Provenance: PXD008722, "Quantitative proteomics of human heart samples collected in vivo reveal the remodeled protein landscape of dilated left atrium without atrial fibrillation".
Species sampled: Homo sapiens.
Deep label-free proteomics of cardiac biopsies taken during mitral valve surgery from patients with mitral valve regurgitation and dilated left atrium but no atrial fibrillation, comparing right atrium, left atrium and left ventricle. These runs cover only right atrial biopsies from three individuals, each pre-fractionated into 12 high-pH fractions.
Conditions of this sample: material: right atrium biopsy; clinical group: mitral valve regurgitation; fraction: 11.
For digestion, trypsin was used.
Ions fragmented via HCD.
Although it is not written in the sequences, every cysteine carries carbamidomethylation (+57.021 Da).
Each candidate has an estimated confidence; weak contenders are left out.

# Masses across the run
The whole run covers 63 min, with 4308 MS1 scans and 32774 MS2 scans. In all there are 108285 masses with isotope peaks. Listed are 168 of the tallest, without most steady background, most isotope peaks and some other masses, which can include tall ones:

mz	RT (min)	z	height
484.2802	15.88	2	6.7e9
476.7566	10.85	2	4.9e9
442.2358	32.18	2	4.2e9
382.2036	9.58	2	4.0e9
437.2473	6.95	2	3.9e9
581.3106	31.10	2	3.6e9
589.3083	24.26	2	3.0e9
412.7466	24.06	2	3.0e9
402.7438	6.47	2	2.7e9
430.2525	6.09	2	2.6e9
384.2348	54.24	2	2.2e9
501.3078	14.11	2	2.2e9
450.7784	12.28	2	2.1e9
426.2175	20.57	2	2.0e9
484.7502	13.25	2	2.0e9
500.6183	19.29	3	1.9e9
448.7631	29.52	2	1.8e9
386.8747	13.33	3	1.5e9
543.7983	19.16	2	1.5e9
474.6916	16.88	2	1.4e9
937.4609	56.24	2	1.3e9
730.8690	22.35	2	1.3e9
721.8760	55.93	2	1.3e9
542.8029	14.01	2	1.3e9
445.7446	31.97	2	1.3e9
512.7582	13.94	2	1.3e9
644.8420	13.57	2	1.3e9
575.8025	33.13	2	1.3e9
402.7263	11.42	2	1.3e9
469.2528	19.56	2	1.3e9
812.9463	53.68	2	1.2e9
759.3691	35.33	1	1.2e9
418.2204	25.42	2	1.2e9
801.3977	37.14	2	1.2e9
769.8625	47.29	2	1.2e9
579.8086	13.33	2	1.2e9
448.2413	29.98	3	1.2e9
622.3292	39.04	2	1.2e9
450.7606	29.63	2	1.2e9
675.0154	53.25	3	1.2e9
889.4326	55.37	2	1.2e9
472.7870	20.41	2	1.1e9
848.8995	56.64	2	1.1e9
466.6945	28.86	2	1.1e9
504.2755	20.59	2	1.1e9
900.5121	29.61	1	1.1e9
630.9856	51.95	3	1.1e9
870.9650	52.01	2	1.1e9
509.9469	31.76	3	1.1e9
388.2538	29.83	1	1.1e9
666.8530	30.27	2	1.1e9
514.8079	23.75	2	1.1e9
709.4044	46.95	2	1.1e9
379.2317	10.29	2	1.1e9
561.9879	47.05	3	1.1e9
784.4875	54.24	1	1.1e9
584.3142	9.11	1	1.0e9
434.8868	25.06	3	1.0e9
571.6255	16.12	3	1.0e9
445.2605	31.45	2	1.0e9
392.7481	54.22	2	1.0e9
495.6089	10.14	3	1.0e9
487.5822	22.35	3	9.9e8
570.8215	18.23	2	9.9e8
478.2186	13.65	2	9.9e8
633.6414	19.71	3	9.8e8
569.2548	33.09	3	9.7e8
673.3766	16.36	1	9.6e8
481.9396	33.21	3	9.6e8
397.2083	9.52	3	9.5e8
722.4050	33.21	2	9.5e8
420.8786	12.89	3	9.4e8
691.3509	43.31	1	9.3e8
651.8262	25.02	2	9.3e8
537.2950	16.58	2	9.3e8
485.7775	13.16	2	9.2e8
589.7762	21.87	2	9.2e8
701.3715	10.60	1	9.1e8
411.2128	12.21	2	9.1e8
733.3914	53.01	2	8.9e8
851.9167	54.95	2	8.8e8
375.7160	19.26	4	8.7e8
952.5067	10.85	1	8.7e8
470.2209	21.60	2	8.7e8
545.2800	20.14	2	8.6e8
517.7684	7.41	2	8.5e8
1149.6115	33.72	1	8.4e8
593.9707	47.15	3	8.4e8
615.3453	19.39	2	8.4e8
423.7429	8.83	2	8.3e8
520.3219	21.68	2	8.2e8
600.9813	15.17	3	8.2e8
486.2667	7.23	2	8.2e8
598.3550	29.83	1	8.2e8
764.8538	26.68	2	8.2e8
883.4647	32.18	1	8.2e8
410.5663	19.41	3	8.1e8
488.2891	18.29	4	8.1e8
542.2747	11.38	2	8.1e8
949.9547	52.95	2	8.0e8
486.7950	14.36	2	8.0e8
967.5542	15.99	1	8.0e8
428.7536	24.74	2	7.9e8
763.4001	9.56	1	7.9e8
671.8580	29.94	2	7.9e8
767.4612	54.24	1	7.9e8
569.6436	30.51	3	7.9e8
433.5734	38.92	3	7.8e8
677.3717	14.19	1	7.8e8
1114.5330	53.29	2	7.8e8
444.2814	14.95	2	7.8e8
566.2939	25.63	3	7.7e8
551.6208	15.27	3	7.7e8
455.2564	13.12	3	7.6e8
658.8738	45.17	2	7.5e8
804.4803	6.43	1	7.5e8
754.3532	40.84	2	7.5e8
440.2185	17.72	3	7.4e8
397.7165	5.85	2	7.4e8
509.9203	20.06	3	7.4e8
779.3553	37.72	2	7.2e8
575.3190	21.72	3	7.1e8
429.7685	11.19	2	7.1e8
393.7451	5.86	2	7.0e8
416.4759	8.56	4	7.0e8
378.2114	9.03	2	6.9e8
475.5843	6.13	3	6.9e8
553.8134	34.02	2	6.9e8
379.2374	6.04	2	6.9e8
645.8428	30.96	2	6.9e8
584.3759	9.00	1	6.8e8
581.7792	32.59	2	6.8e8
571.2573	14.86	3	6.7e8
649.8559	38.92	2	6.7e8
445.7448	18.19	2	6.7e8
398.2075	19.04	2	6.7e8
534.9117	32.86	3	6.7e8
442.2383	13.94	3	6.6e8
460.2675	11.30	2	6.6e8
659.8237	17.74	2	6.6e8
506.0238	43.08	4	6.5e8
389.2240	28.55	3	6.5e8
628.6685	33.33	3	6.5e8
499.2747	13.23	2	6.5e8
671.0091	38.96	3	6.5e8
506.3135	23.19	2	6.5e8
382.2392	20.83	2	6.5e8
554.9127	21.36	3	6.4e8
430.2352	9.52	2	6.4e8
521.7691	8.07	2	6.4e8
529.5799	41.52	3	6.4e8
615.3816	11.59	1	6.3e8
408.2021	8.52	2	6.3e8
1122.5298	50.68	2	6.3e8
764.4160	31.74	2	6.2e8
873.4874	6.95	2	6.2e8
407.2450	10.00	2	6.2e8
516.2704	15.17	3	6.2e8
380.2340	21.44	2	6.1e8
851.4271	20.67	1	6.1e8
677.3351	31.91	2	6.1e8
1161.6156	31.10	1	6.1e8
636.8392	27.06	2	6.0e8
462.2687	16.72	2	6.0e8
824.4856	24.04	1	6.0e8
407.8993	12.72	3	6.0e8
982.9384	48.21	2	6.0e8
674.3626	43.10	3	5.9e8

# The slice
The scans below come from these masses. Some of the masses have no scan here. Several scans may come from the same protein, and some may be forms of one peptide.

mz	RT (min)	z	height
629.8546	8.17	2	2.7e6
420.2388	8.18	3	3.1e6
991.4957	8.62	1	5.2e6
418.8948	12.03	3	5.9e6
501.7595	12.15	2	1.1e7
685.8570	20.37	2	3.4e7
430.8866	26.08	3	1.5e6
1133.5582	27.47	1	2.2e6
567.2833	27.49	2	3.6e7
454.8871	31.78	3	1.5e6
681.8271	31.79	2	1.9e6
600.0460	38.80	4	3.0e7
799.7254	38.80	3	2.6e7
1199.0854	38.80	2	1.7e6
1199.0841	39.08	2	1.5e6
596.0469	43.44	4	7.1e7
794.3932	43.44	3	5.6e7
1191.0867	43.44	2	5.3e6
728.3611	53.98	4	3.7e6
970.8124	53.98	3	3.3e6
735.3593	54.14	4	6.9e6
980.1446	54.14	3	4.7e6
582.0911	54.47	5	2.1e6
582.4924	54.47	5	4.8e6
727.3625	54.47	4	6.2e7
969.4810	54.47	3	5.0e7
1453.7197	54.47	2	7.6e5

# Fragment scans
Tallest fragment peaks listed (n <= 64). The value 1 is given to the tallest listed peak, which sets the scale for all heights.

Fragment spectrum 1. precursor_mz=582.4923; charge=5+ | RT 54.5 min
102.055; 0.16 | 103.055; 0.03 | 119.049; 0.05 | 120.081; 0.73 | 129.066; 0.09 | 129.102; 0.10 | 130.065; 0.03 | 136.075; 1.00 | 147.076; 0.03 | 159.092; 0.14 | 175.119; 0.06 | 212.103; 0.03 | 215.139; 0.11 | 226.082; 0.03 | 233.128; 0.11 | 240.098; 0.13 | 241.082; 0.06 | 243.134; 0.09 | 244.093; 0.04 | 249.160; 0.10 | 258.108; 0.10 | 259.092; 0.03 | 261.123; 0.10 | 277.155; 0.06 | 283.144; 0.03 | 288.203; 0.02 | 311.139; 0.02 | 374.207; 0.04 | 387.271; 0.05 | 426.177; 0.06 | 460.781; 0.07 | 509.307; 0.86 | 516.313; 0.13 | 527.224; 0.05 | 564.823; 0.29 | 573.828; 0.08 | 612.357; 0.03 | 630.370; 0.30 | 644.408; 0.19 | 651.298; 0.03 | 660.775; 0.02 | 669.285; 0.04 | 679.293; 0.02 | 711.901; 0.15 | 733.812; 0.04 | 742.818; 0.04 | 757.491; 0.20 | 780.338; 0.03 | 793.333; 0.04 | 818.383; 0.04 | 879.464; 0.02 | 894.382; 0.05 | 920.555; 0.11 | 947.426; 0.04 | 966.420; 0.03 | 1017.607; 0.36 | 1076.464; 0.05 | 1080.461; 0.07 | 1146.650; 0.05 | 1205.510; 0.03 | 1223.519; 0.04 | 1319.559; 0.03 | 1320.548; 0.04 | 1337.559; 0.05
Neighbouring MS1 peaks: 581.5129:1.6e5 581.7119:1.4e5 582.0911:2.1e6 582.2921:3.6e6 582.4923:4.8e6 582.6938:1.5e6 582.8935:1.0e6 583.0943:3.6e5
Top candidate: EQWTKYEEENFYLEPYLKEVIR as its M+2 isotope
Match probability: 99%
Protein: Cytochrome b-c1 complex subunit 7 (UQCRB, P14927)
Identified fragments: Imm-Y at 136.08; y8++ at 509.31; Imm-F at 120.08; y8 at 1017.61; y10++ at 630.37; y9-H2O++ at 564.82; y6 at 757.49; y5 at 644.41; a1 at 102.06; y11++ at 711.90; Imm-W at 159.09; b2-H2O at 240.10; y4 at 516.31; y7 at 920.56; internal LE-CO at 215.14; internal PY-CO at 233.13; internal PY at 261.12; internal YL-CO at 249.16; b2 at 258.11; internal LE at 243.13; y9++ at 573.83; y7++ at 460.78; internal YL at 277.16; y1 at 175.12; b2-NH3 at 241.08; b3-H2O at 426.18; b4-H2O at 527.22; y3 at 387.27; b10 at 1337.56; b8-H2O at 1076.46; y9 at 1146.65; b7-H2O at 947.43; b11++ at 742.82; b10++ at 669.29; b6-H2O at 818.38; b11-H2O++ at 733.81; internal PYL at 374.21; b9 at 1223.52; internal EN at 244.09; b10-H2O at 1319.56; b9-H2O at 1205.51; internal FY-CO at 283.14; internal EE at 259.09; internal EN-H2O at 226.08; y2 at 288.20; b10-NH3++ at 660.78; internal FY at 311.14

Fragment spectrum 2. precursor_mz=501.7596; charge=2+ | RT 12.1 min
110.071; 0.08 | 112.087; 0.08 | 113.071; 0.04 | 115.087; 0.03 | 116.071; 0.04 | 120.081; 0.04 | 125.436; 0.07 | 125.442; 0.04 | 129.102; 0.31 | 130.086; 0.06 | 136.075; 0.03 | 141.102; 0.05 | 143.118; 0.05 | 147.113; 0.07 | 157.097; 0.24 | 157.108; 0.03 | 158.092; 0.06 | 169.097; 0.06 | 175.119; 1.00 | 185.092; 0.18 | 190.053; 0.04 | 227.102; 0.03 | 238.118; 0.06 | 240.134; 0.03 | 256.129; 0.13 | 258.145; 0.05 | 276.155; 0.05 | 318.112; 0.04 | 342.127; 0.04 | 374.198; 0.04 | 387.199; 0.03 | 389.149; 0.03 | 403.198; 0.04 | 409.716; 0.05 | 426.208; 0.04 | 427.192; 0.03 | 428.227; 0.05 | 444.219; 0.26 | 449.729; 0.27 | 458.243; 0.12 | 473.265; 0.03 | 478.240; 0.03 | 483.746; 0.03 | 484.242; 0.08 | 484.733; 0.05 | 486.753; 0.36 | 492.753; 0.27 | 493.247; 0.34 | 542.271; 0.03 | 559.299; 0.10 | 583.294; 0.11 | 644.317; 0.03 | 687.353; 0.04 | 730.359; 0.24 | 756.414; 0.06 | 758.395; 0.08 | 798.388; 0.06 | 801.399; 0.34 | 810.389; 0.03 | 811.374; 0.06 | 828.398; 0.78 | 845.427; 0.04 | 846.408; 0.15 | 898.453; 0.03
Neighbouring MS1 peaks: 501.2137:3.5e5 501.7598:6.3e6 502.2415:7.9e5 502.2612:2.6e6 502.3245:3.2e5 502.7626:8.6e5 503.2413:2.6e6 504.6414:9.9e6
Top candidate: SPAFRGPDR
Match probability: 99%
Protein: Cdc42 effector protein 4 (CDC42EP4, Q9H3Q1)
Identified fragments: y1 at 175.12; b8 at 828.40; prec-NH3++ at 493.25; y7-NH3 at 801.40; y8-NH3++ at 449.73; prec-H2O++ at 492.75; y4 at 444.22; y6-NH3 at 730.36; a2 at 157.10; b2 at 185.09; b3 at 256.13; y8++ at 458.24; y5-NH3 at 583.29; b5 at 559.30; Imm-R-NH3 at 112.09; b8-NH3 at 811.37; internal PA at 169.10; b3-H2O at 238.12; y1-NH3 at 158.09; y7++ at 409.72; internal PA-CO at 141.10; y6++ at 374.20; Imm-F at 120.08; y4-H2O at 426.21; b4 at 403.20; y3 at 387.20; b8-H2O at 810.39; y8-NH3 at 898.45; y1-H2O at 157.11; y4-NH3 at 427.19; b5-NH3 at 542.27

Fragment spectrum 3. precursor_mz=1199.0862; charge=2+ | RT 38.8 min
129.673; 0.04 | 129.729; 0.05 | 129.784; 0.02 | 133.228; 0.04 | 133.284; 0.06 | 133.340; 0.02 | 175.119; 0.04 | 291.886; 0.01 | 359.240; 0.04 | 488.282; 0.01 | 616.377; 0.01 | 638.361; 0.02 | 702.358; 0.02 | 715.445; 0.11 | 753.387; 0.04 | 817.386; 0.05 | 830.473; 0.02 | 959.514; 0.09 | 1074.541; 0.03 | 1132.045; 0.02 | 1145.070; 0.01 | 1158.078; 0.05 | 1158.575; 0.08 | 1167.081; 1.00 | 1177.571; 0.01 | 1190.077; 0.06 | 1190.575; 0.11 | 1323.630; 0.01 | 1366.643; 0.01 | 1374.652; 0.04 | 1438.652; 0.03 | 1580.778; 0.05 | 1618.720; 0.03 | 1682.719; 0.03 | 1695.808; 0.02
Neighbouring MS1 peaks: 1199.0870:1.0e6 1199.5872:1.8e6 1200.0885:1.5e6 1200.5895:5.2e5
Top candidate: LGLM[Oxidation]RDDTIYEDEDVKEAIR
Match probability: 99%
Protein: Cytochrome b-c1 complex subunit 7 (UQCRB, P14927)
Identified fragments: prec-CH4SO++ at 1167.08; y6 at 715.45; prec-NH3++ at 1190.58; y8 at 959.51; prec-H2O++ at 1190.08; y13 at 1580.78; b7 at 817.39; y1 at 175.12; b7-CH4SO at 753.39; y3 at 359.24; b12-CH4SO at 1374.65; b14-CH4SO at 1618.72; b12 at 1438.65; b14 at 1682.72; y9 at 1074.54; y14 at 1695.81; y7 at 830.47; b6 at 702.36; b6-CH4SO at 638.36; y11 at 1366.64; y4 at 488.28; y5 at 616.38; b11 at 1323.63

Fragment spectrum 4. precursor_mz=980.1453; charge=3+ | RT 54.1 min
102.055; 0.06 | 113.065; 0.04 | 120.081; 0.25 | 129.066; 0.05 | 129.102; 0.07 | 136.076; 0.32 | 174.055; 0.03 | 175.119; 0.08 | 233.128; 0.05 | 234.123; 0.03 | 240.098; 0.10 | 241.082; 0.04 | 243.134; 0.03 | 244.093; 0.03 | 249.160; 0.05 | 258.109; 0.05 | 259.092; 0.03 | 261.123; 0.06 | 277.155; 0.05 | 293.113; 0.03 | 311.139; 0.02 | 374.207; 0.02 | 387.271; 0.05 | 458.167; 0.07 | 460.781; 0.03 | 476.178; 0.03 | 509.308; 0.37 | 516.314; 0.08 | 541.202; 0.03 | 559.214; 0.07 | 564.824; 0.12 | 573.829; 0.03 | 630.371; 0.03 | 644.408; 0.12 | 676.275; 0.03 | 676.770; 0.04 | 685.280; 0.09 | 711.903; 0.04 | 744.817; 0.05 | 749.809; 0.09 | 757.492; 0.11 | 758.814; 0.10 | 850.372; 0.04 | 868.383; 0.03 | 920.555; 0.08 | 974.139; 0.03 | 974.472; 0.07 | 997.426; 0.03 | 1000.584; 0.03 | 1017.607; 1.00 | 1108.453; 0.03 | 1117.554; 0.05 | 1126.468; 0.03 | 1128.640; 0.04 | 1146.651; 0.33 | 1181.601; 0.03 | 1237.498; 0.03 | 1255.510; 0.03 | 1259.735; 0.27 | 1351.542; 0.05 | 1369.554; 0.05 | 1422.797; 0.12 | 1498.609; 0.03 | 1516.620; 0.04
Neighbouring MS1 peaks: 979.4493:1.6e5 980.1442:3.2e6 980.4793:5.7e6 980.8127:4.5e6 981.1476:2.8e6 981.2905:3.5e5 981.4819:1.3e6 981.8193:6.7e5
Top candidate: EQW[Dioxidation]TKYEEENFYLEPYLKEVIR
Match probability: 90%
Protein: Cytochrome b-c1 complex subunit 7 (UQCRB, P14927)
Identified fragments: y8 at 1017.61; y8++ at 509.31; y9 at 1146.65; Imm-Y at 136.08; y10 at 1259.74; Imm-F at 120.08; y11 at 1422.80; y5 at 644.41; y9-H2O++ at 564.82; y6 at 757.49; b2-H2O at 240.10; b11++ at 758.81; b10++ at 685.28; b11-H2O++ at 749.81; y1 at 175.12; y7 at 920.56; y4 at 516.31; b3-H2O at 458.17; b4-H2O at 559.21; prec-NH3+++ at 974.47; a1 at 102.06; internal PY at 261.12; internal PY-CO at 233.13; y3 at 387.27; internal YL-CO at 249.16; b10-H2O at 1351.54; b10 at 1369.55; internal YL at 277.16; b2 at 258.11; y17++ at 1117.55; y9-H2O at 1128.64; b10-NH3++ at 676.77; b6-H2O at 850.37; b11 at 1516.62; b2-NH3 at 241.08; y11++ at 711.90; b6 at 868.38; b3 at 476.18; b8-H2O at 1108.45; b9 at 1255.51; prec-H2O+++ at 974.14; y10++ at 630.37; b11-H2O at 1498.61; b7 at 997.43; y8-NH3 at 1000.58; b10-H2O++ at 676.28; internal EN at 244.09; internal LE at 243.13; b9-H2O at 1237.50; internal EE at 259.09; y9++ at 573.83; y18++ at 1181.60; b8 at 1126.47; internal YE at 293.11; y7++ at 460.78; internal PYL at 374.21; internal FY at 311.14

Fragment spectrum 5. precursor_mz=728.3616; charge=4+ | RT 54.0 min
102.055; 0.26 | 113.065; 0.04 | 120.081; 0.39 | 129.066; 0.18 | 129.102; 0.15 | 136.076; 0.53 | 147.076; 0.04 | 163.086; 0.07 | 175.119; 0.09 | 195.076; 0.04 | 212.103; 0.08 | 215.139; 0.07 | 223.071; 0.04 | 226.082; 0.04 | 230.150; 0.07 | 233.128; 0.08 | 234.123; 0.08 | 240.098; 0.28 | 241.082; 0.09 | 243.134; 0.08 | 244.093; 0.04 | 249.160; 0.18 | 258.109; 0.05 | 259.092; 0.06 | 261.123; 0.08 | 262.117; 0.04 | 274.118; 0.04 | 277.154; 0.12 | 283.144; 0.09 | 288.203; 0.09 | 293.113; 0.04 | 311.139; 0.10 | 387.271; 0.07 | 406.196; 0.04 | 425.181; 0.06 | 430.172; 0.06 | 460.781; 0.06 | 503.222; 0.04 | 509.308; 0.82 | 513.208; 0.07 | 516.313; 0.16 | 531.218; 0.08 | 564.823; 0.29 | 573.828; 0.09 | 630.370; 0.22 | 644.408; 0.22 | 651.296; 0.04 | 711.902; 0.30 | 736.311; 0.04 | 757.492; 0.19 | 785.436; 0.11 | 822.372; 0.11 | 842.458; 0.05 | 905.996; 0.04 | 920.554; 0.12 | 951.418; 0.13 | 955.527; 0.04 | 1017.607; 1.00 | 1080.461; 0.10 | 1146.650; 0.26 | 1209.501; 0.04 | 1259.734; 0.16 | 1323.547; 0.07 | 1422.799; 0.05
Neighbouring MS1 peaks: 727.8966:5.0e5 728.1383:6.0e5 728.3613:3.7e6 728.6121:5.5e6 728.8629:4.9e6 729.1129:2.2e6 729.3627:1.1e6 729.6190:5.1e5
Against scan 4, the neutral mass is about 28.00 Da lighter. Shared peaks include that scan's y8, y8++, y9, y9++, y10, y10++, y11 and y11++.
Top candidate: EQW[Trp->Kynurenin]TKYEEENFYLEPYLKEVIR
Match probability: 90%
Protein: Cytochrome b-c1 complex subunit 7 (UQCRB, P14927)
Identified fragments: y8 at 1017.61; y8++ at 509.31; Imm-Y at 136.08; Imm-F at 120.08; y11++ at 711.90; y9-H2O++ at 564.82; b2-H2O at 240.10; a1 at 102.06; y9 at 1146.65; y5 at 644.41; y10++ at 630.37; y6 at 757.49; internal YL-CO at 249.16; y4 at 516.31; y10 at 1259.73; b7-H2O at 951.42; y7 at 920.55; internal YL at 277.15; y12++ at 785.44; b6-H2O at 822.37; internal FY at 311.14; b8-H2O at 1080.46; y9++ at 573.83; y1 at 175.12; internal FY-CO at 283.14; y2 at 288.20; b2-NH3 at 241.08; internal PY at 261.12; internal PY-CO at 233.13; internal LE at 243.13; b4-H2O at 531.22; internal NF-CO at 234.12; internal TK at 230.15; b10-H2O at 1323.55; internal LE-CO at 215.14; y3 at 387.27; internal NFY at 425.18; internal EE at 259.09; b3-H2O at 430.17; y7++ at 460.78; y13++ at 842.46; b2 at 258.11; y11 at 1422.80; b9-H2O at 1209.50; internal YLE at 406.20; internal NF at 262.12; internal EN at 244.09; internal EN-H2O at 226.08; internal YE at 293.11

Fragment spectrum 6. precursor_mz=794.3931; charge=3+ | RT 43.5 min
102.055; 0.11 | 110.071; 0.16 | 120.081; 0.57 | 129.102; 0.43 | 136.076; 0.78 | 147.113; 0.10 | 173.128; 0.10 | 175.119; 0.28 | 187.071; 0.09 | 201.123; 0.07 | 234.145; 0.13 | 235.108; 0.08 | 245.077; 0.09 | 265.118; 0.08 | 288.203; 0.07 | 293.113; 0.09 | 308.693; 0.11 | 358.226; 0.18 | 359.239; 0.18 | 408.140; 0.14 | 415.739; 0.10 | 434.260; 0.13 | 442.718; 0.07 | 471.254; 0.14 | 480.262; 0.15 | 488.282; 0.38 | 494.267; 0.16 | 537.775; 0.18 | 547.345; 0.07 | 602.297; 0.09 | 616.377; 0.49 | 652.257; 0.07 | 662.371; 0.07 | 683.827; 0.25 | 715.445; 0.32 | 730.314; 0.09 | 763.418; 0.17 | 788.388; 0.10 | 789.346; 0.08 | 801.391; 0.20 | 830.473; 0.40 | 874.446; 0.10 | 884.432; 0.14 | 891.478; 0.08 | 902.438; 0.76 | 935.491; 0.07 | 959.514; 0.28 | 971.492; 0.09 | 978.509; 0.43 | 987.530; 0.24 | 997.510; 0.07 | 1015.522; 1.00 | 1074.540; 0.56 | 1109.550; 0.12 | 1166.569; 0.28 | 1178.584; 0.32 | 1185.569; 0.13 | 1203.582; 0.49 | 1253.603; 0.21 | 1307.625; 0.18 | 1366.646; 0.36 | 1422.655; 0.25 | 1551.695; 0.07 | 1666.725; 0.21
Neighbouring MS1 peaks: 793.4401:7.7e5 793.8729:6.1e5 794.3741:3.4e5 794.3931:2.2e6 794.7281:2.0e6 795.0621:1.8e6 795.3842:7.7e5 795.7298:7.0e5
Compared with scan 3, this peptide measures about 16.00 Da lighter. Shared peaks include scan 3's y3, y4, y5, y6, y7, y8, y9 and y11. Moved by the same mass: that scan's b7 to 801.39, b11 to 1307.63, b12 to 1422.66, b14 to 1666.73.
Top candidate: LGLMRDDTIYEDEDVKEAIR
Match probability: 99%
Protein: Cytochrome b-c1 complex subunit 7 (UQCRB, P14927)
Identified fragments: b9 at 1015.52; Imm-Y at 136.08; b8 at 902.44; y9 at 1074.54; y5 at 616.38; y10 at 1203.58; y7 at 830.47; y4 at 488.28; y11 at 1366.65; y6 at 715.45; b10 at 1178.58; y1 at 175.12; y8 at 959.51; b12 at 1422.66; y11++ at 683.83; a9 at 987.53; b14 at 1666.73; b7 at 801.39; y3 at 359.24; b11 at 1307.63; y9++ at 537.78; y6++ at 358.23; y8++ at 480.26; y4-NH3 at 471.25; b8-H2O at 884.43; internal YED at 408.14; y10-H2O at 1185.57; y5++ at 308.69; Imm-E at 102.06; prec-H2O+++ at 788.39; y7++ at 415.74; a8 at 874.45; internal YE at 293.11; y10++ at 602.30; internal ED at 245.08; internal YE-CO at 265.12; b8-H2O++ at 442.72; y2 at 288.20; b13 at 1551.70; b9-H2O at 997.51

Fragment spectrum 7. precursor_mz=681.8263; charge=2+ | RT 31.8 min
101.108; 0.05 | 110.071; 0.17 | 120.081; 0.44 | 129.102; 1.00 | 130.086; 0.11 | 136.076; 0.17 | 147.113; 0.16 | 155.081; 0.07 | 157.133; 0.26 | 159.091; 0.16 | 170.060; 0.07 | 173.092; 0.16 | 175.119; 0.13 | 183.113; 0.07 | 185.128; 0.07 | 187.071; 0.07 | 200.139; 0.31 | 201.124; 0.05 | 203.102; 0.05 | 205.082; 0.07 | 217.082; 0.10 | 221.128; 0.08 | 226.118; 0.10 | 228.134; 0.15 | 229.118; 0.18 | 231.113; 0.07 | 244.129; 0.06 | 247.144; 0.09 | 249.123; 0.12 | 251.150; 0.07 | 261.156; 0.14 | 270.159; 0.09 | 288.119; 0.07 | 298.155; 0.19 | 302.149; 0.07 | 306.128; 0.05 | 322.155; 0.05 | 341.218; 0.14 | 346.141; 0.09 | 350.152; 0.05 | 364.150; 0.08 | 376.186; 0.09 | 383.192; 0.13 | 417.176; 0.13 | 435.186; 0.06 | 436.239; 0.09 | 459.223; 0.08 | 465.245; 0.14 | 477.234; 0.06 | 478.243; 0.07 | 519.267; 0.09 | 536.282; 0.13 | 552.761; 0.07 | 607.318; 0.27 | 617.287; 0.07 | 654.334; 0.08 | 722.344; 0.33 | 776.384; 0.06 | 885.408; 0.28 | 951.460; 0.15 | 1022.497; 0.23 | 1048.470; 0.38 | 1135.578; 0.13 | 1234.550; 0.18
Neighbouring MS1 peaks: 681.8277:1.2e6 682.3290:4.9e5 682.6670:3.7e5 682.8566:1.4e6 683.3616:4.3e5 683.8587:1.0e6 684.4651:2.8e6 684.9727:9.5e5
Top candidate: KWYYN[Deamidated]AAGFNK
Match probability: 99%
Protein: Cytochrome b-c1 complex subunit 7 (UQCRB, P14927)
Identified fragments: y1-H2O at 129.10; Imm-F at 120.08; y9 at 1048.47; y7 at 722.34; y8 at 885.41; y6 at 607.32; b2-NH3 at 298.16; y10 at 1234.55; Imm-Y at 136.08; y1 at 147.11; Imm-W at 159.09; y4 at 465.25; y2 at 261.16; y5 at 536.28; y1-NH3 at 130.09; b3 at 478.24; y2-NH3 at 244.13; a1 at 101.11

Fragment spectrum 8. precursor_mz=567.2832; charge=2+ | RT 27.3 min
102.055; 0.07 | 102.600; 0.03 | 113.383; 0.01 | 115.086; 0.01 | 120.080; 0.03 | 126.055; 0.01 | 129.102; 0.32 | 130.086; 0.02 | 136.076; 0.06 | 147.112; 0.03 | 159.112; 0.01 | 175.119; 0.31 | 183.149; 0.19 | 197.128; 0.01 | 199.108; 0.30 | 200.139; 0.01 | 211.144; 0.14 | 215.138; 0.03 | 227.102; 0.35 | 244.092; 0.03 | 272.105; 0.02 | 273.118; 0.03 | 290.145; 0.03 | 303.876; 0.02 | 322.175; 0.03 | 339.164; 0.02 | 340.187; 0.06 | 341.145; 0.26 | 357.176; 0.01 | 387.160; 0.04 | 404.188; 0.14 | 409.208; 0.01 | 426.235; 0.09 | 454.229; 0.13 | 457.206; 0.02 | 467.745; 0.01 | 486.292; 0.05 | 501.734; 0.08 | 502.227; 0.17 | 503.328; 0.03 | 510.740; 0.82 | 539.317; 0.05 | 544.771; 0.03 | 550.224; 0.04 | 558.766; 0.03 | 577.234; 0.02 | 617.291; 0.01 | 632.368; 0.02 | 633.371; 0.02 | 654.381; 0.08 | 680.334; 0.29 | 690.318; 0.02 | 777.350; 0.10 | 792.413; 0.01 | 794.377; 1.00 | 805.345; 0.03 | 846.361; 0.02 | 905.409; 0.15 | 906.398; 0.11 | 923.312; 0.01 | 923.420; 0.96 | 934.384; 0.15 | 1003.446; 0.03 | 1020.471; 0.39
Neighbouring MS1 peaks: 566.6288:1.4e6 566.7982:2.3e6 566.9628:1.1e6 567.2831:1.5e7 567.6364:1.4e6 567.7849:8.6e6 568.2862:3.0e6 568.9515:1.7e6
Top candidate: LPENLYNDR
Match probability: 99%
Protein: Cytochrome b-c1 complex subunit 7 (UQCRB, P14927)
Identified fragments: y6 at 794.38; y7 at 923.42; y8++ at 510.74; y8 at 1020.47; internal PE at 227.10; y1 at 175.12; internal PE-CO at 199.11; y5 at 680.33; internal PEN at 341.15; a2 at 183.15; y8-NH3++ at 502.23; y7-H2O at 905.41; y3 at 404.19; b2 at 211.14; b4 at 454.23; y7-NH3 at 906.40; y6-NH3 at 777.35; a4 at 426.24; y8-H2O++ at 501.73; Imm-E at 102.06; Imm-Y at 136.08; b3 at 340.19; y3-NH3 at 387.16; y4-NH3 at 550.22; internal EN at 244.09; prec-NH3++ at 558.77; b3-H2O at 322.18; y2 at 290.15; y2-NH3 at 273.12; y8-NH3 at 1003.45; internal ENL-H2O at 339.16; internal PENLY at 617.29; internal ENL at 357.18

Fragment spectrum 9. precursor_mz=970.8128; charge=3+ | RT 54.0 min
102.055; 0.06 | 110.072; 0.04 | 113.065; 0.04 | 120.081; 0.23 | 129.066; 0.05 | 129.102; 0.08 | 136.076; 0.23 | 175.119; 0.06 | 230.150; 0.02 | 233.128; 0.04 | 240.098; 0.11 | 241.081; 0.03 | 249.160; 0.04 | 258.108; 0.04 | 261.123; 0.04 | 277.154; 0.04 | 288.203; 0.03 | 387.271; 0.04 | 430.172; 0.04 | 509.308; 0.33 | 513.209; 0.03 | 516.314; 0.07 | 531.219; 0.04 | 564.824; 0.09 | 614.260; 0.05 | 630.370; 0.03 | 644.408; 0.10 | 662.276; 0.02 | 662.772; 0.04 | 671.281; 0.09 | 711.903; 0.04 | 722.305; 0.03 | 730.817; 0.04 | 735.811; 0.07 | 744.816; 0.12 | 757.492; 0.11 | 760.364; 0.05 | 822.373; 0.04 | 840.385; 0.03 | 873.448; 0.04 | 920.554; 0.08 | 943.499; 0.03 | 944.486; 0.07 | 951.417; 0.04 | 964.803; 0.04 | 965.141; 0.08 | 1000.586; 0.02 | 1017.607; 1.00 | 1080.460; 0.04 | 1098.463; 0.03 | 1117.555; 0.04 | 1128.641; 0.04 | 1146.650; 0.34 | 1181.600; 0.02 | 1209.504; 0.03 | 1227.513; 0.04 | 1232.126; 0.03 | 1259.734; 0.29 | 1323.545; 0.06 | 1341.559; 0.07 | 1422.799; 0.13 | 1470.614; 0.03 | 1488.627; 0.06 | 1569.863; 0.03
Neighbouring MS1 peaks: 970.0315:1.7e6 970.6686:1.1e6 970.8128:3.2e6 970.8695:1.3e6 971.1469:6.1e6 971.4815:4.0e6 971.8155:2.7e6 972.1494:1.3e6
Same neutral mass as scan 5, at another charge and at about the same time. The peaks in common include that scan's y7, y8, y8++, y9, y10, y10++, y11 and y11++.
Top candidate: EQW[Trp->Kynurenin]TKYEEENFYLEPYLKEVIR
Match probability: 90%
Protein: Cytochrome b-c1 complex subunit 7 (UQCRB, P14927)
Identified fragments: y8 at 1017.61; y9 at 1146.65; y8++ at 509.31; y10 at 1259.73; Imm-F at 120.08; Imm-Y at 136.08; y11 at 1422.80; b11++ at 744.82; y6 at 757.49; b2-H2O at 240.10; y5 at 644.41; b10++ at 671.28; y9-H2O++ at 564.82; y7 at 920.55; prec-NH3+++ at 965.14; b11-H2O++ at 735.81; b10 at 1341.56; y4 at 516.31; y1 at 175.12; b11 at 1488.63; b10-H2O at 1323.55; a1 at 102.06; b9++ at 614.26; internal YL-CO at 249.16; b9 at 1227.51; b7-H2O at 951.42; b2 at 258.11; b10-NH3++ at 662.77; internal PY at 261.12; y3 at 387.27; b4-H2O at 531.22; internal PY-CO at 233.13; prec-H2O+++ at 964.80; b8-H2O at 1080.46; y17++ at 1117.56; b6-H2O at 822.37; y11++ at 711.90; b3-H2O at 430.17; y9-H2O at 1128.64; internal YL at 277.15; b11-H2O at 1470.61; b6 at 840.39; b9-H2O at 1209.50; y2 at 288.20; b8 at 1098.46; y19++ at 1232.13; y10++ at 630.37; b2-NH3 at 241.08; y12 at 1569.86; y8-NH3 at 1000.59; b10-H2O++ at 662.28; y18++ at 1181.60; internal TK at 230.15

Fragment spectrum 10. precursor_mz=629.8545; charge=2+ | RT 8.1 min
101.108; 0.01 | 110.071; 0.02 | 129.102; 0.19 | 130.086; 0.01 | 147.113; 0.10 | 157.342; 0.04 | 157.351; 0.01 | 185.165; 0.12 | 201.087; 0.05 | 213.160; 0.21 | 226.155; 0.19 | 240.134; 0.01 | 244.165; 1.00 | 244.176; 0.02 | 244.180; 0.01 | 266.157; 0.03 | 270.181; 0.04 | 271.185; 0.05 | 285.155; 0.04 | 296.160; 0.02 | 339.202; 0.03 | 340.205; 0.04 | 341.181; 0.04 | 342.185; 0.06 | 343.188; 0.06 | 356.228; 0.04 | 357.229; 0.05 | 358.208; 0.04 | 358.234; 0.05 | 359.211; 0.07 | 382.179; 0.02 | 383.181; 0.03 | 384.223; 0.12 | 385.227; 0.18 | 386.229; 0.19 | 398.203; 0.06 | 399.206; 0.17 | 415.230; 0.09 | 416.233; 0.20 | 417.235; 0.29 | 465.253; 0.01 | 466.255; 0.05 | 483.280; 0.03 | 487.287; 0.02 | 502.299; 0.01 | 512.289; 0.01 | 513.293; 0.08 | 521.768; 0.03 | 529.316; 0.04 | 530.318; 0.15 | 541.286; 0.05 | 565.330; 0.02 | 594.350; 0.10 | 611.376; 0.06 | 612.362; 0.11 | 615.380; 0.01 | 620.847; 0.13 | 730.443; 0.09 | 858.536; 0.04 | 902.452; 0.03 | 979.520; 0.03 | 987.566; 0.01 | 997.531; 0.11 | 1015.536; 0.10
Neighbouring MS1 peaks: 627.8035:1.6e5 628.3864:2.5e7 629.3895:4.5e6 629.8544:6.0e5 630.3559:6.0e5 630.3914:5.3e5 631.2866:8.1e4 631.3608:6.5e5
Top candidate: EAAEKGTSKLPK
Match probability: 99%
Protein: Cdc42 effector protein 4 (CDC42EP4, Q9H3Q1)
Identified fragments: y2 at 244.17; y2-H2O at 226.16; y1-H2O at 129.10; prec-H2O++ at 620.85; b10-H2O at 997.53; b10 at 1015.54; y1 at 147.11; y7 at 730.44; b2 at 201.09; y8 at 858.54; b9 at 902.45; y11++ at 565.33; y1-NH3 at 130.09; Imm-K at 101.11; y9 at 987.57

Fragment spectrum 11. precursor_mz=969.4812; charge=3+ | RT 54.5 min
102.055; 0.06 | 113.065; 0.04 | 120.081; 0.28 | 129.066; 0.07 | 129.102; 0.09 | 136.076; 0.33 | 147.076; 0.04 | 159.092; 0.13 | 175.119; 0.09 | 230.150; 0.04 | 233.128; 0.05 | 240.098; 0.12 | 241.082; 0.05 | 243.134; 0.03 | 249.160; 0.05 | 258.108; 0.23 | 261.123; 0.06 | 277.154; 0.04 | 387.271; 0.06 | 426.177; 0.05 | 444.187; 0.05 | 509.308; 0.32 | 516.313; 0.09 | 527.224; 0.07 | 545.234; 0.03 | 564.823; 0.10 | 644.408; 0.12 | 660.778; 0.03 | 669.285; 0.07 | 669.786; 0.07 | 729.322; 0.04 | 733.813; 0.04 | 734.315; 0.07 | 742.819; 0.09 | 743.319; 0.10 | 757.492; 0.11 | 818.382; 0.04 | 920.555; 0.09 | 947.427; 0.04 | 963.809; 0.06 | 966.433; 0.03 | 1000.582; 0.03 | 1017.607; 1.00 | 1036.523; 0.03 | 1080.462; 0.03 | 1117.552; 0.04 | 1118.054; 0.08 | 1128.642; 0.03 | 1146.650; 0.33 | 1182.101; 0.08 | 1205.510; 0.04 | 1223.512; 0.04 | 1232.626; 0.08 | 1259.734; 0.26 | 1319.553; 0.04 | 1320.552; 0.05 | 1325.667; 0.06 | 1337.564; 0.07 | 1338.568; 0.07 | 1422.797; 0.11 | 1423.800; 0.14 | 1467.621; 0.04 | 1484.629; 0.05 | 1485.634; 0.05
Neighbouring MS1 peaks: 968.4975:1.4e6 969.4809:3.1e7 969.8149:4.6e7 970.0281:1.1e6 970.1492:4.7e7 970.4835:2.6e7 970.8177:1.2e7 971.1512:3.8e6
Against scan 9, the neutral mass is about 3.99 Da lighter. Shared peaks include that scan's y6, y7, y8, y8++, y9, y10, y11 and y17++. Moved by the same mass, divided by the ion's charge: that scan's b9 to 1223.51, b10 to 1337.56, b10++ to 669.29, b11 to 1484.63, b11++ to 742.82.
Top candidate: EQWTKYEEENFYLEPYLKEVIR
Match probability: 99%
Protein: Cytochrome b-c1 complex subunit 7 (UQCRB, P14927)
Identified fragments: y8 at 1017.61; Imm-Y at 136.08; y9 at 1146.65; y8++ at 509.31; Imm-F at 120.08; y10 at 1259.73; b2 at 258.11; y11 isotope at 1423.80; Imm-W at 159.09; b2-H2O at 240.10; y5 at 644.41; y6 at 757.49; y11 at 1422.80; b11++ isotope at 743.32; y9-H2O++ at 564.82; y7 at 920.56; b11++ at 742.82; y1 at 175.12; y4 at 516.31; y17++ isotope at 1118.05; b10++ isotope at 669.79; b10++ at 669.29; b4-H2O at 527.22; b10 isotope at 1338.57; b11-H2O++ isotope at 734.32; b10 at 1337.56; a1 at 102.06; prec-NH3+++ at 963.81; y3 at 387.27; internal PY at 261.12; internal PY-CO at 233.13; b11 isotope at 1485.63; internal YL-CO at 249.16; b2-NH3 at 241.08; b3 at 444.19; b3-H2O at 426.18; b11 at 1484.63; b10-H2O isotope at 1320.55; internal YL at 277.15; b10-H2O at 1319.55; b7-H2O at 947.43; b11-H2O++ at 733.81; b9 at 1223.51; b6-H2O at 818.38; b9-H2O at 1205.51; internal TK at 230.15; y17++ at 1117.55; b4 at 545.23; b10-NH3++ at 660.78; y9-H2O at 1128.64; y8-NH3 at 1000.58; internal LE at 243.13

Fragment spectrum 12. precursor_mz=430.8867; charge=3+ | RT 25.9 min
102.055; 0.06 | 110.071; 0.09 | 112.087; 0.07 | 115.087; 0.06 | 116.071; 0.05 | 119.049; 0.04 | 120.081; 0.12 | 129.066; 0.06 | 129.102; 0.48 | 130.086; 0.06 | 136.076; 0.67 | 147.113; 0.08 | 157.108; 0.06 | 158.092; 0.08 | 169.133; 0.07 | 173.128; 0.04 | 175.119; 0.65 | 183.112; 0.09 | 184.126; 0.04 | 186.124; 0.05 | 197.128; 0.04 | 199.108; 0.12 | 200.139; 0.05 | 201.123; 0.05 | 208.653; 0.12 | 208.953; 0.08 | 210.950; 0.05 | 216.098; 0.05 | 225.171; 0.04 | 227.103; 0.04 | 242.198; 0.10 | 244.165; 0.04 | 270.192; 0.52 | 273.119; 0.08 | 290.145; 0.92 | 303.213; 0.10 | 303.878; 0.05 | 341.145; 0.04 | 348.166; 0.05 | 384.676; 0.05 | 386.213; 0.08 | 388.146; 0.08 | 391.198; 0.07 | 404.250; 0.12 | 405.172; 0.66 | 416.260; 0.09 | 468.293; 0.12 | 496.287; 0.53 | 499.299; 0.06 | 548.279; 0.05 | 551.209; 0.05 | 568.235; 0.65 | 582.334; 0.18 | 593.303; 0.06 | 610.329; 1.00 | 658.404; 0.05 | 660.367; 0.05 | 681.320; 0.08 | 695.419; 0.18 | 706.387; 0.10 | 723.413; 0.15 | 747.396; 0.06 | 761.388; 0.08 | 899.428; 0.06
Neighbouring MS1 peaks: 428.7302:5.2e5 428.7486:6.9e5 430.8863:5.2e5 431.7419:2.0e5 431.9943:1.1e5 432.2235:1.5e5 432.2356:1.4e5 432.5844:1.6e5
Top candidate: RLPENLYN[Deamidated]DR
Match probability: 99%
Protein: Cytochrome b-c1 complex subunit 7 (UQCRB, P14927)
Identified fragments: b5 at 610.33; y2 at 290.15; Imm-Y at 136.08; y3 at 405.17; y4 at 568.24; y1 at 175.12; b4 at 496.29; b2 at 270.19; a6 at 695.42; a5 at 582.33; b6 at 723.41; a4 at 468.29; internal PE-CO at 199.11; b6-NH3 at 706.39; a2 at 242.20; y1-NH3 at 158.09; y2-NH3 at 273.12; y5 at 681.32; y3-NH3 at 388.15; internal NLY at 391.20; Imm-R-NH3 at 112.09; Imm-E at 102.06; y1-H2O at 157.11; b5-NH3 at 593.30; y4-NH3 at 551.21; internal PE at 227.10; internal PEN at 341.15; b3++ at 184.13

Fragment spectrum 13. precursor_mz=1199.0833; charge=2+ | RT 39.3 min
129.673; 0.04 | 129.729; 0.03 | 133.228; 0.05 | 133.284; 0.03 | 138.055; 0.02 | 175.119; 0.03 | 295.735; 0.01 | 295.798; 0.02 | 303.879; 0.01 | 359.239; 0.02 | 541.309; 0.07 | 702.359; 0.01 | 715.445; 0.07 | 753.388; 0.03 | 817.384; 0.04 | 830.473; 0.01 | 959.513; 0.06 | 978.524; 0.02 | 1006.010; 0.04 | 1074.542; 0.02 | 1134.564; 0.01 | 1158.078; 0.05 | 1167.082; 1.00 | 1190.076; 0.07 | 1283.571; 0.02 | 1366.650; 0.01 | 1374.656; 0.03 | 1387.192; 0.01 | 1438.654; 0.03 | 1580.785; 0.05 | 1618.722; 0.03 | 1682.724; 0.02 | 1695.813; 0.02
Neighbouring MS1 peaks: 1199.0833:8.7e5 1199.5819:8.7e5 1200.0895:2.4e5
Same precursor as scan 3. Recurring here: scan 3's y3, y6, y7, y8, y9, y11, y13 and y14.
Top candidate: LGLM[Oxidation]RDDTIYEDEDVKEAIR
Match probability: 90%
Protein: Cytochrome b-c1 complex subunit 7 (UQCRB, P14927)
Identified fragments: prec-CH4SO++ at 1167.08; y6 at 715.45; prec-H2O++ at 1190.08; y8 at 959.51; y13 at 1580.79; b7 at 817.38; b7-CH4SO at 753.39; y1 at 175.12; b12-CH4SO at 1374.66; b12 at 1438.65; b14-CH4SO at 1618.72; b14 at 1682.72; y14 at 1695.81; y3 at 359.24; y9 at 1074.54; y7 at 830.47; y11 at 1366.65; b6 at 702.36

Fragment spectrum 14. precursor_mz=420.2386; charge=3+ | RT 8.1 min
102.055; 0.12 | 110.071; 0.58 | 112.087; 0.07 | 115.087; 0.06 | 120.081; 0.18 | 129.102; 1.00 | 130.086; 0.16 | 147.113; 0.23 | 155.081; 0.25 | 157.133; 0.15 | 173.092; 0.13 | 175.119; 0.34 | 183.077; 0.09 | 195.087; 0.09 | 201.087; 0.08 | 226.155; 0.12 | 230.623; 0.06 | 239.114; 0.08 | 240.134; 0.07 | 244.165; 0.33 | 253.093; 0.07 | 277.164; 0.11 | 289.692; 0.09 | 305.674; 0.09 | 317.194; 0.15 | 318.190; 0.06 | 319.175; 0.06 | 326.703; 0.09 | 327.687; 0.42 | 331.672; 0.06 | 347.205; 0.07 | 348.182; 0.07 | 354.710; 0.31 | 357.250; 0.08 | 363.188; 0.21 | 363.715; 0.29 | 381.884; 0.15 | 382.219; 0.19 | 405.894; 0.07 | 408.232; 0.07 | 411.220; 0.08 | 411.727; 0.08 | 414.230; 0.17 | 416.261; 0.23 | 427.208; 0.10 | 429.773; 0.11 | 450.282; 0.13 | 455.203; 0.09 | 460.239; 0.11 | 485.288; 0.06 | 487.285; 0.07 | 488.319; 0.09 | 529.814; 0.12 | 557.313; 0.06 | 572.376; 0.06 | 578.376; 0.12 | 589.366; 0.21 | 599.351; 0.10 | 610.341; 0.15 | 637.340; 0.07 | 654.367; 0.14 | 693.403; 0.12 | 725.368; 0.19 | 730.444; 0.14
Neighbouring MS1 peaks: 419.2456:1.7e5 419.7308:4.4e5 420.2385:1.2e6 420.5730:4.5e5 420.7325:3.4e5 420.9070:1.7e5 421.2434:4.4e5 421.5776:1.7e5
Same neutral mass as scan 10, at another charge and at about the same time. Shared peaks include that scan's b2, y1, y2 and y7.
Top candidate: EAAEKGTSKLPK
Match probability: 99%
Protein: Cdc42 effector protein 4 (CDC42EP4, Q9H3Q1)
Identified fragments: y1-H2O at 129.10; y2 at 244.17; y1 at 147.11; prec-H2O+++ at 414.23; y1-NH3 at 130.09; y7 at 730.44; a2 at 173.09; y10++ at 529.81; y2-H2O at 226.16; a1 at 102.06; y8++ at 429.77; b2-H2O at 183.08; y3 at 357.25; b2 at 201.09; y9-H2O++ at 485.29; y5 at 572.38

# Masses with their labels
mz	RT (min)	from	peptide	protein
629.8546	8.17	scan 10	EAAEKGTSKLPK	CDC42EP4
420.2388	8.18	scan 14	EAAEKGTSKLPK	CDC42EP4
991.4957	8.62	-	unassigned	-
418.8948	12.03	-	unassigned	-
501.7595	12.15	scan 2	SPAFRGPDR	CDC42EP4
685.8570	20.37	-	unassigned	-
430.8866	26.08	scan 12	RLPENLYN[Deamidated]DR	UQCRB
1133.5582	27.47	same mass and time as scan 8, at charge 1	LPENLYNDR	UQCRB
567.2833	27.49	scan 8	LPENLYNDR	UQCRB
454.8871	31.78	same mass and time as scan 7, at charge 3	KWYYN[Deamidated]AAGFNK	UQCRB
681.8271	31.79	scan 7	KWYYN[Deamidated]AAGFNK	UQCRB
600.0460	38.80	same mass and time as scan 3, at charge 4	LGLM[Oxidation]RDDTIYEDEDVKEAIR	UQCRB
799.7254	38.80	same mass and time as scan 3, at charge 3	LGLM[Oxidation]RDDTIYEDEDVKEAIR	UQCRB
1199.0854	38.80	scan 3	LGLM[Oxidation]RDDTIYEDEDVKEAIR	UQCRB
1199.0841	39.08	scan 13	LGLM[Oxidation]RDDTIYEDEDVKEAIR	UQCRB
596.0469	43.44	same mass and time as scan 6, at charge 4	LGLMRDDTIYEDEDVKEAIR	UQCRB
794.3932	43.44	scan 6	LGLMRDDTIYEDEDVKEAIR	UQCRB
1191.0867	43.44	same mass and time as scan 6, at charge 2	LGLMRDDTIYEDEDVKEAIR	UQCRB
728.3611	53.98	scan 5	EQW[Trp->Kynurenin]TKYEEENFYLEPYLKEVIR	UQCRB
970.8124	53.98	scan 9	EQW[Trp->Kynurenin]TKYEEENFYLEPYLKEVIR	UQCRB
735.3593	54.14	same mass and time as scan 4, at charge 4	EQW[Dioxidation]TKYEEENFYLEPYLKEVIR	UQCRB
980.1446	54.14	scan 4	EQW[Dioxidation]TKYEEENFYLEPYLKEVIR	UQCRB
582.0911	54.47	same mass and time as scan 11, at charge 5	EQWTKYEEENFYLEPYLKEVIR	UQCRB
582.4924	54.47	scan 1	EQWTKYEEENFYLEPYLKEVIR as its M+2 isotope	UQCRB
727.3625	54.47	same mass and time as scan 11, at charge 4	EQWTKYEEENFYLEPYLKEVIR	UQCRB
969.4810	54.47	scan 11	EQWTKYEEENFYLEPYLKEVIR	UQCRB
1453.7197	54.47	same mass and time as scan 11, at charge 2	EQWTKYEEENFYLEPYLKEVIR	UQCRB

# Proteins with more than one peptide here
- Scans 1, 3, 4, 5, 6, 7, 8, 9, 11, 12 and 13: 5 peptides of Cytochrome b-c1 complex subunit 7 (UQCRB, P14927). These scans cover residues 19-59 and 79-100 of its 111 residues.
- Scans 2, 10 and 14: 2 peptides of Cdc42 effector protein 4 (CDC42EP4, Q9H3Q1). These scans cover residues 126-137 and 322-330 of its 356 residues.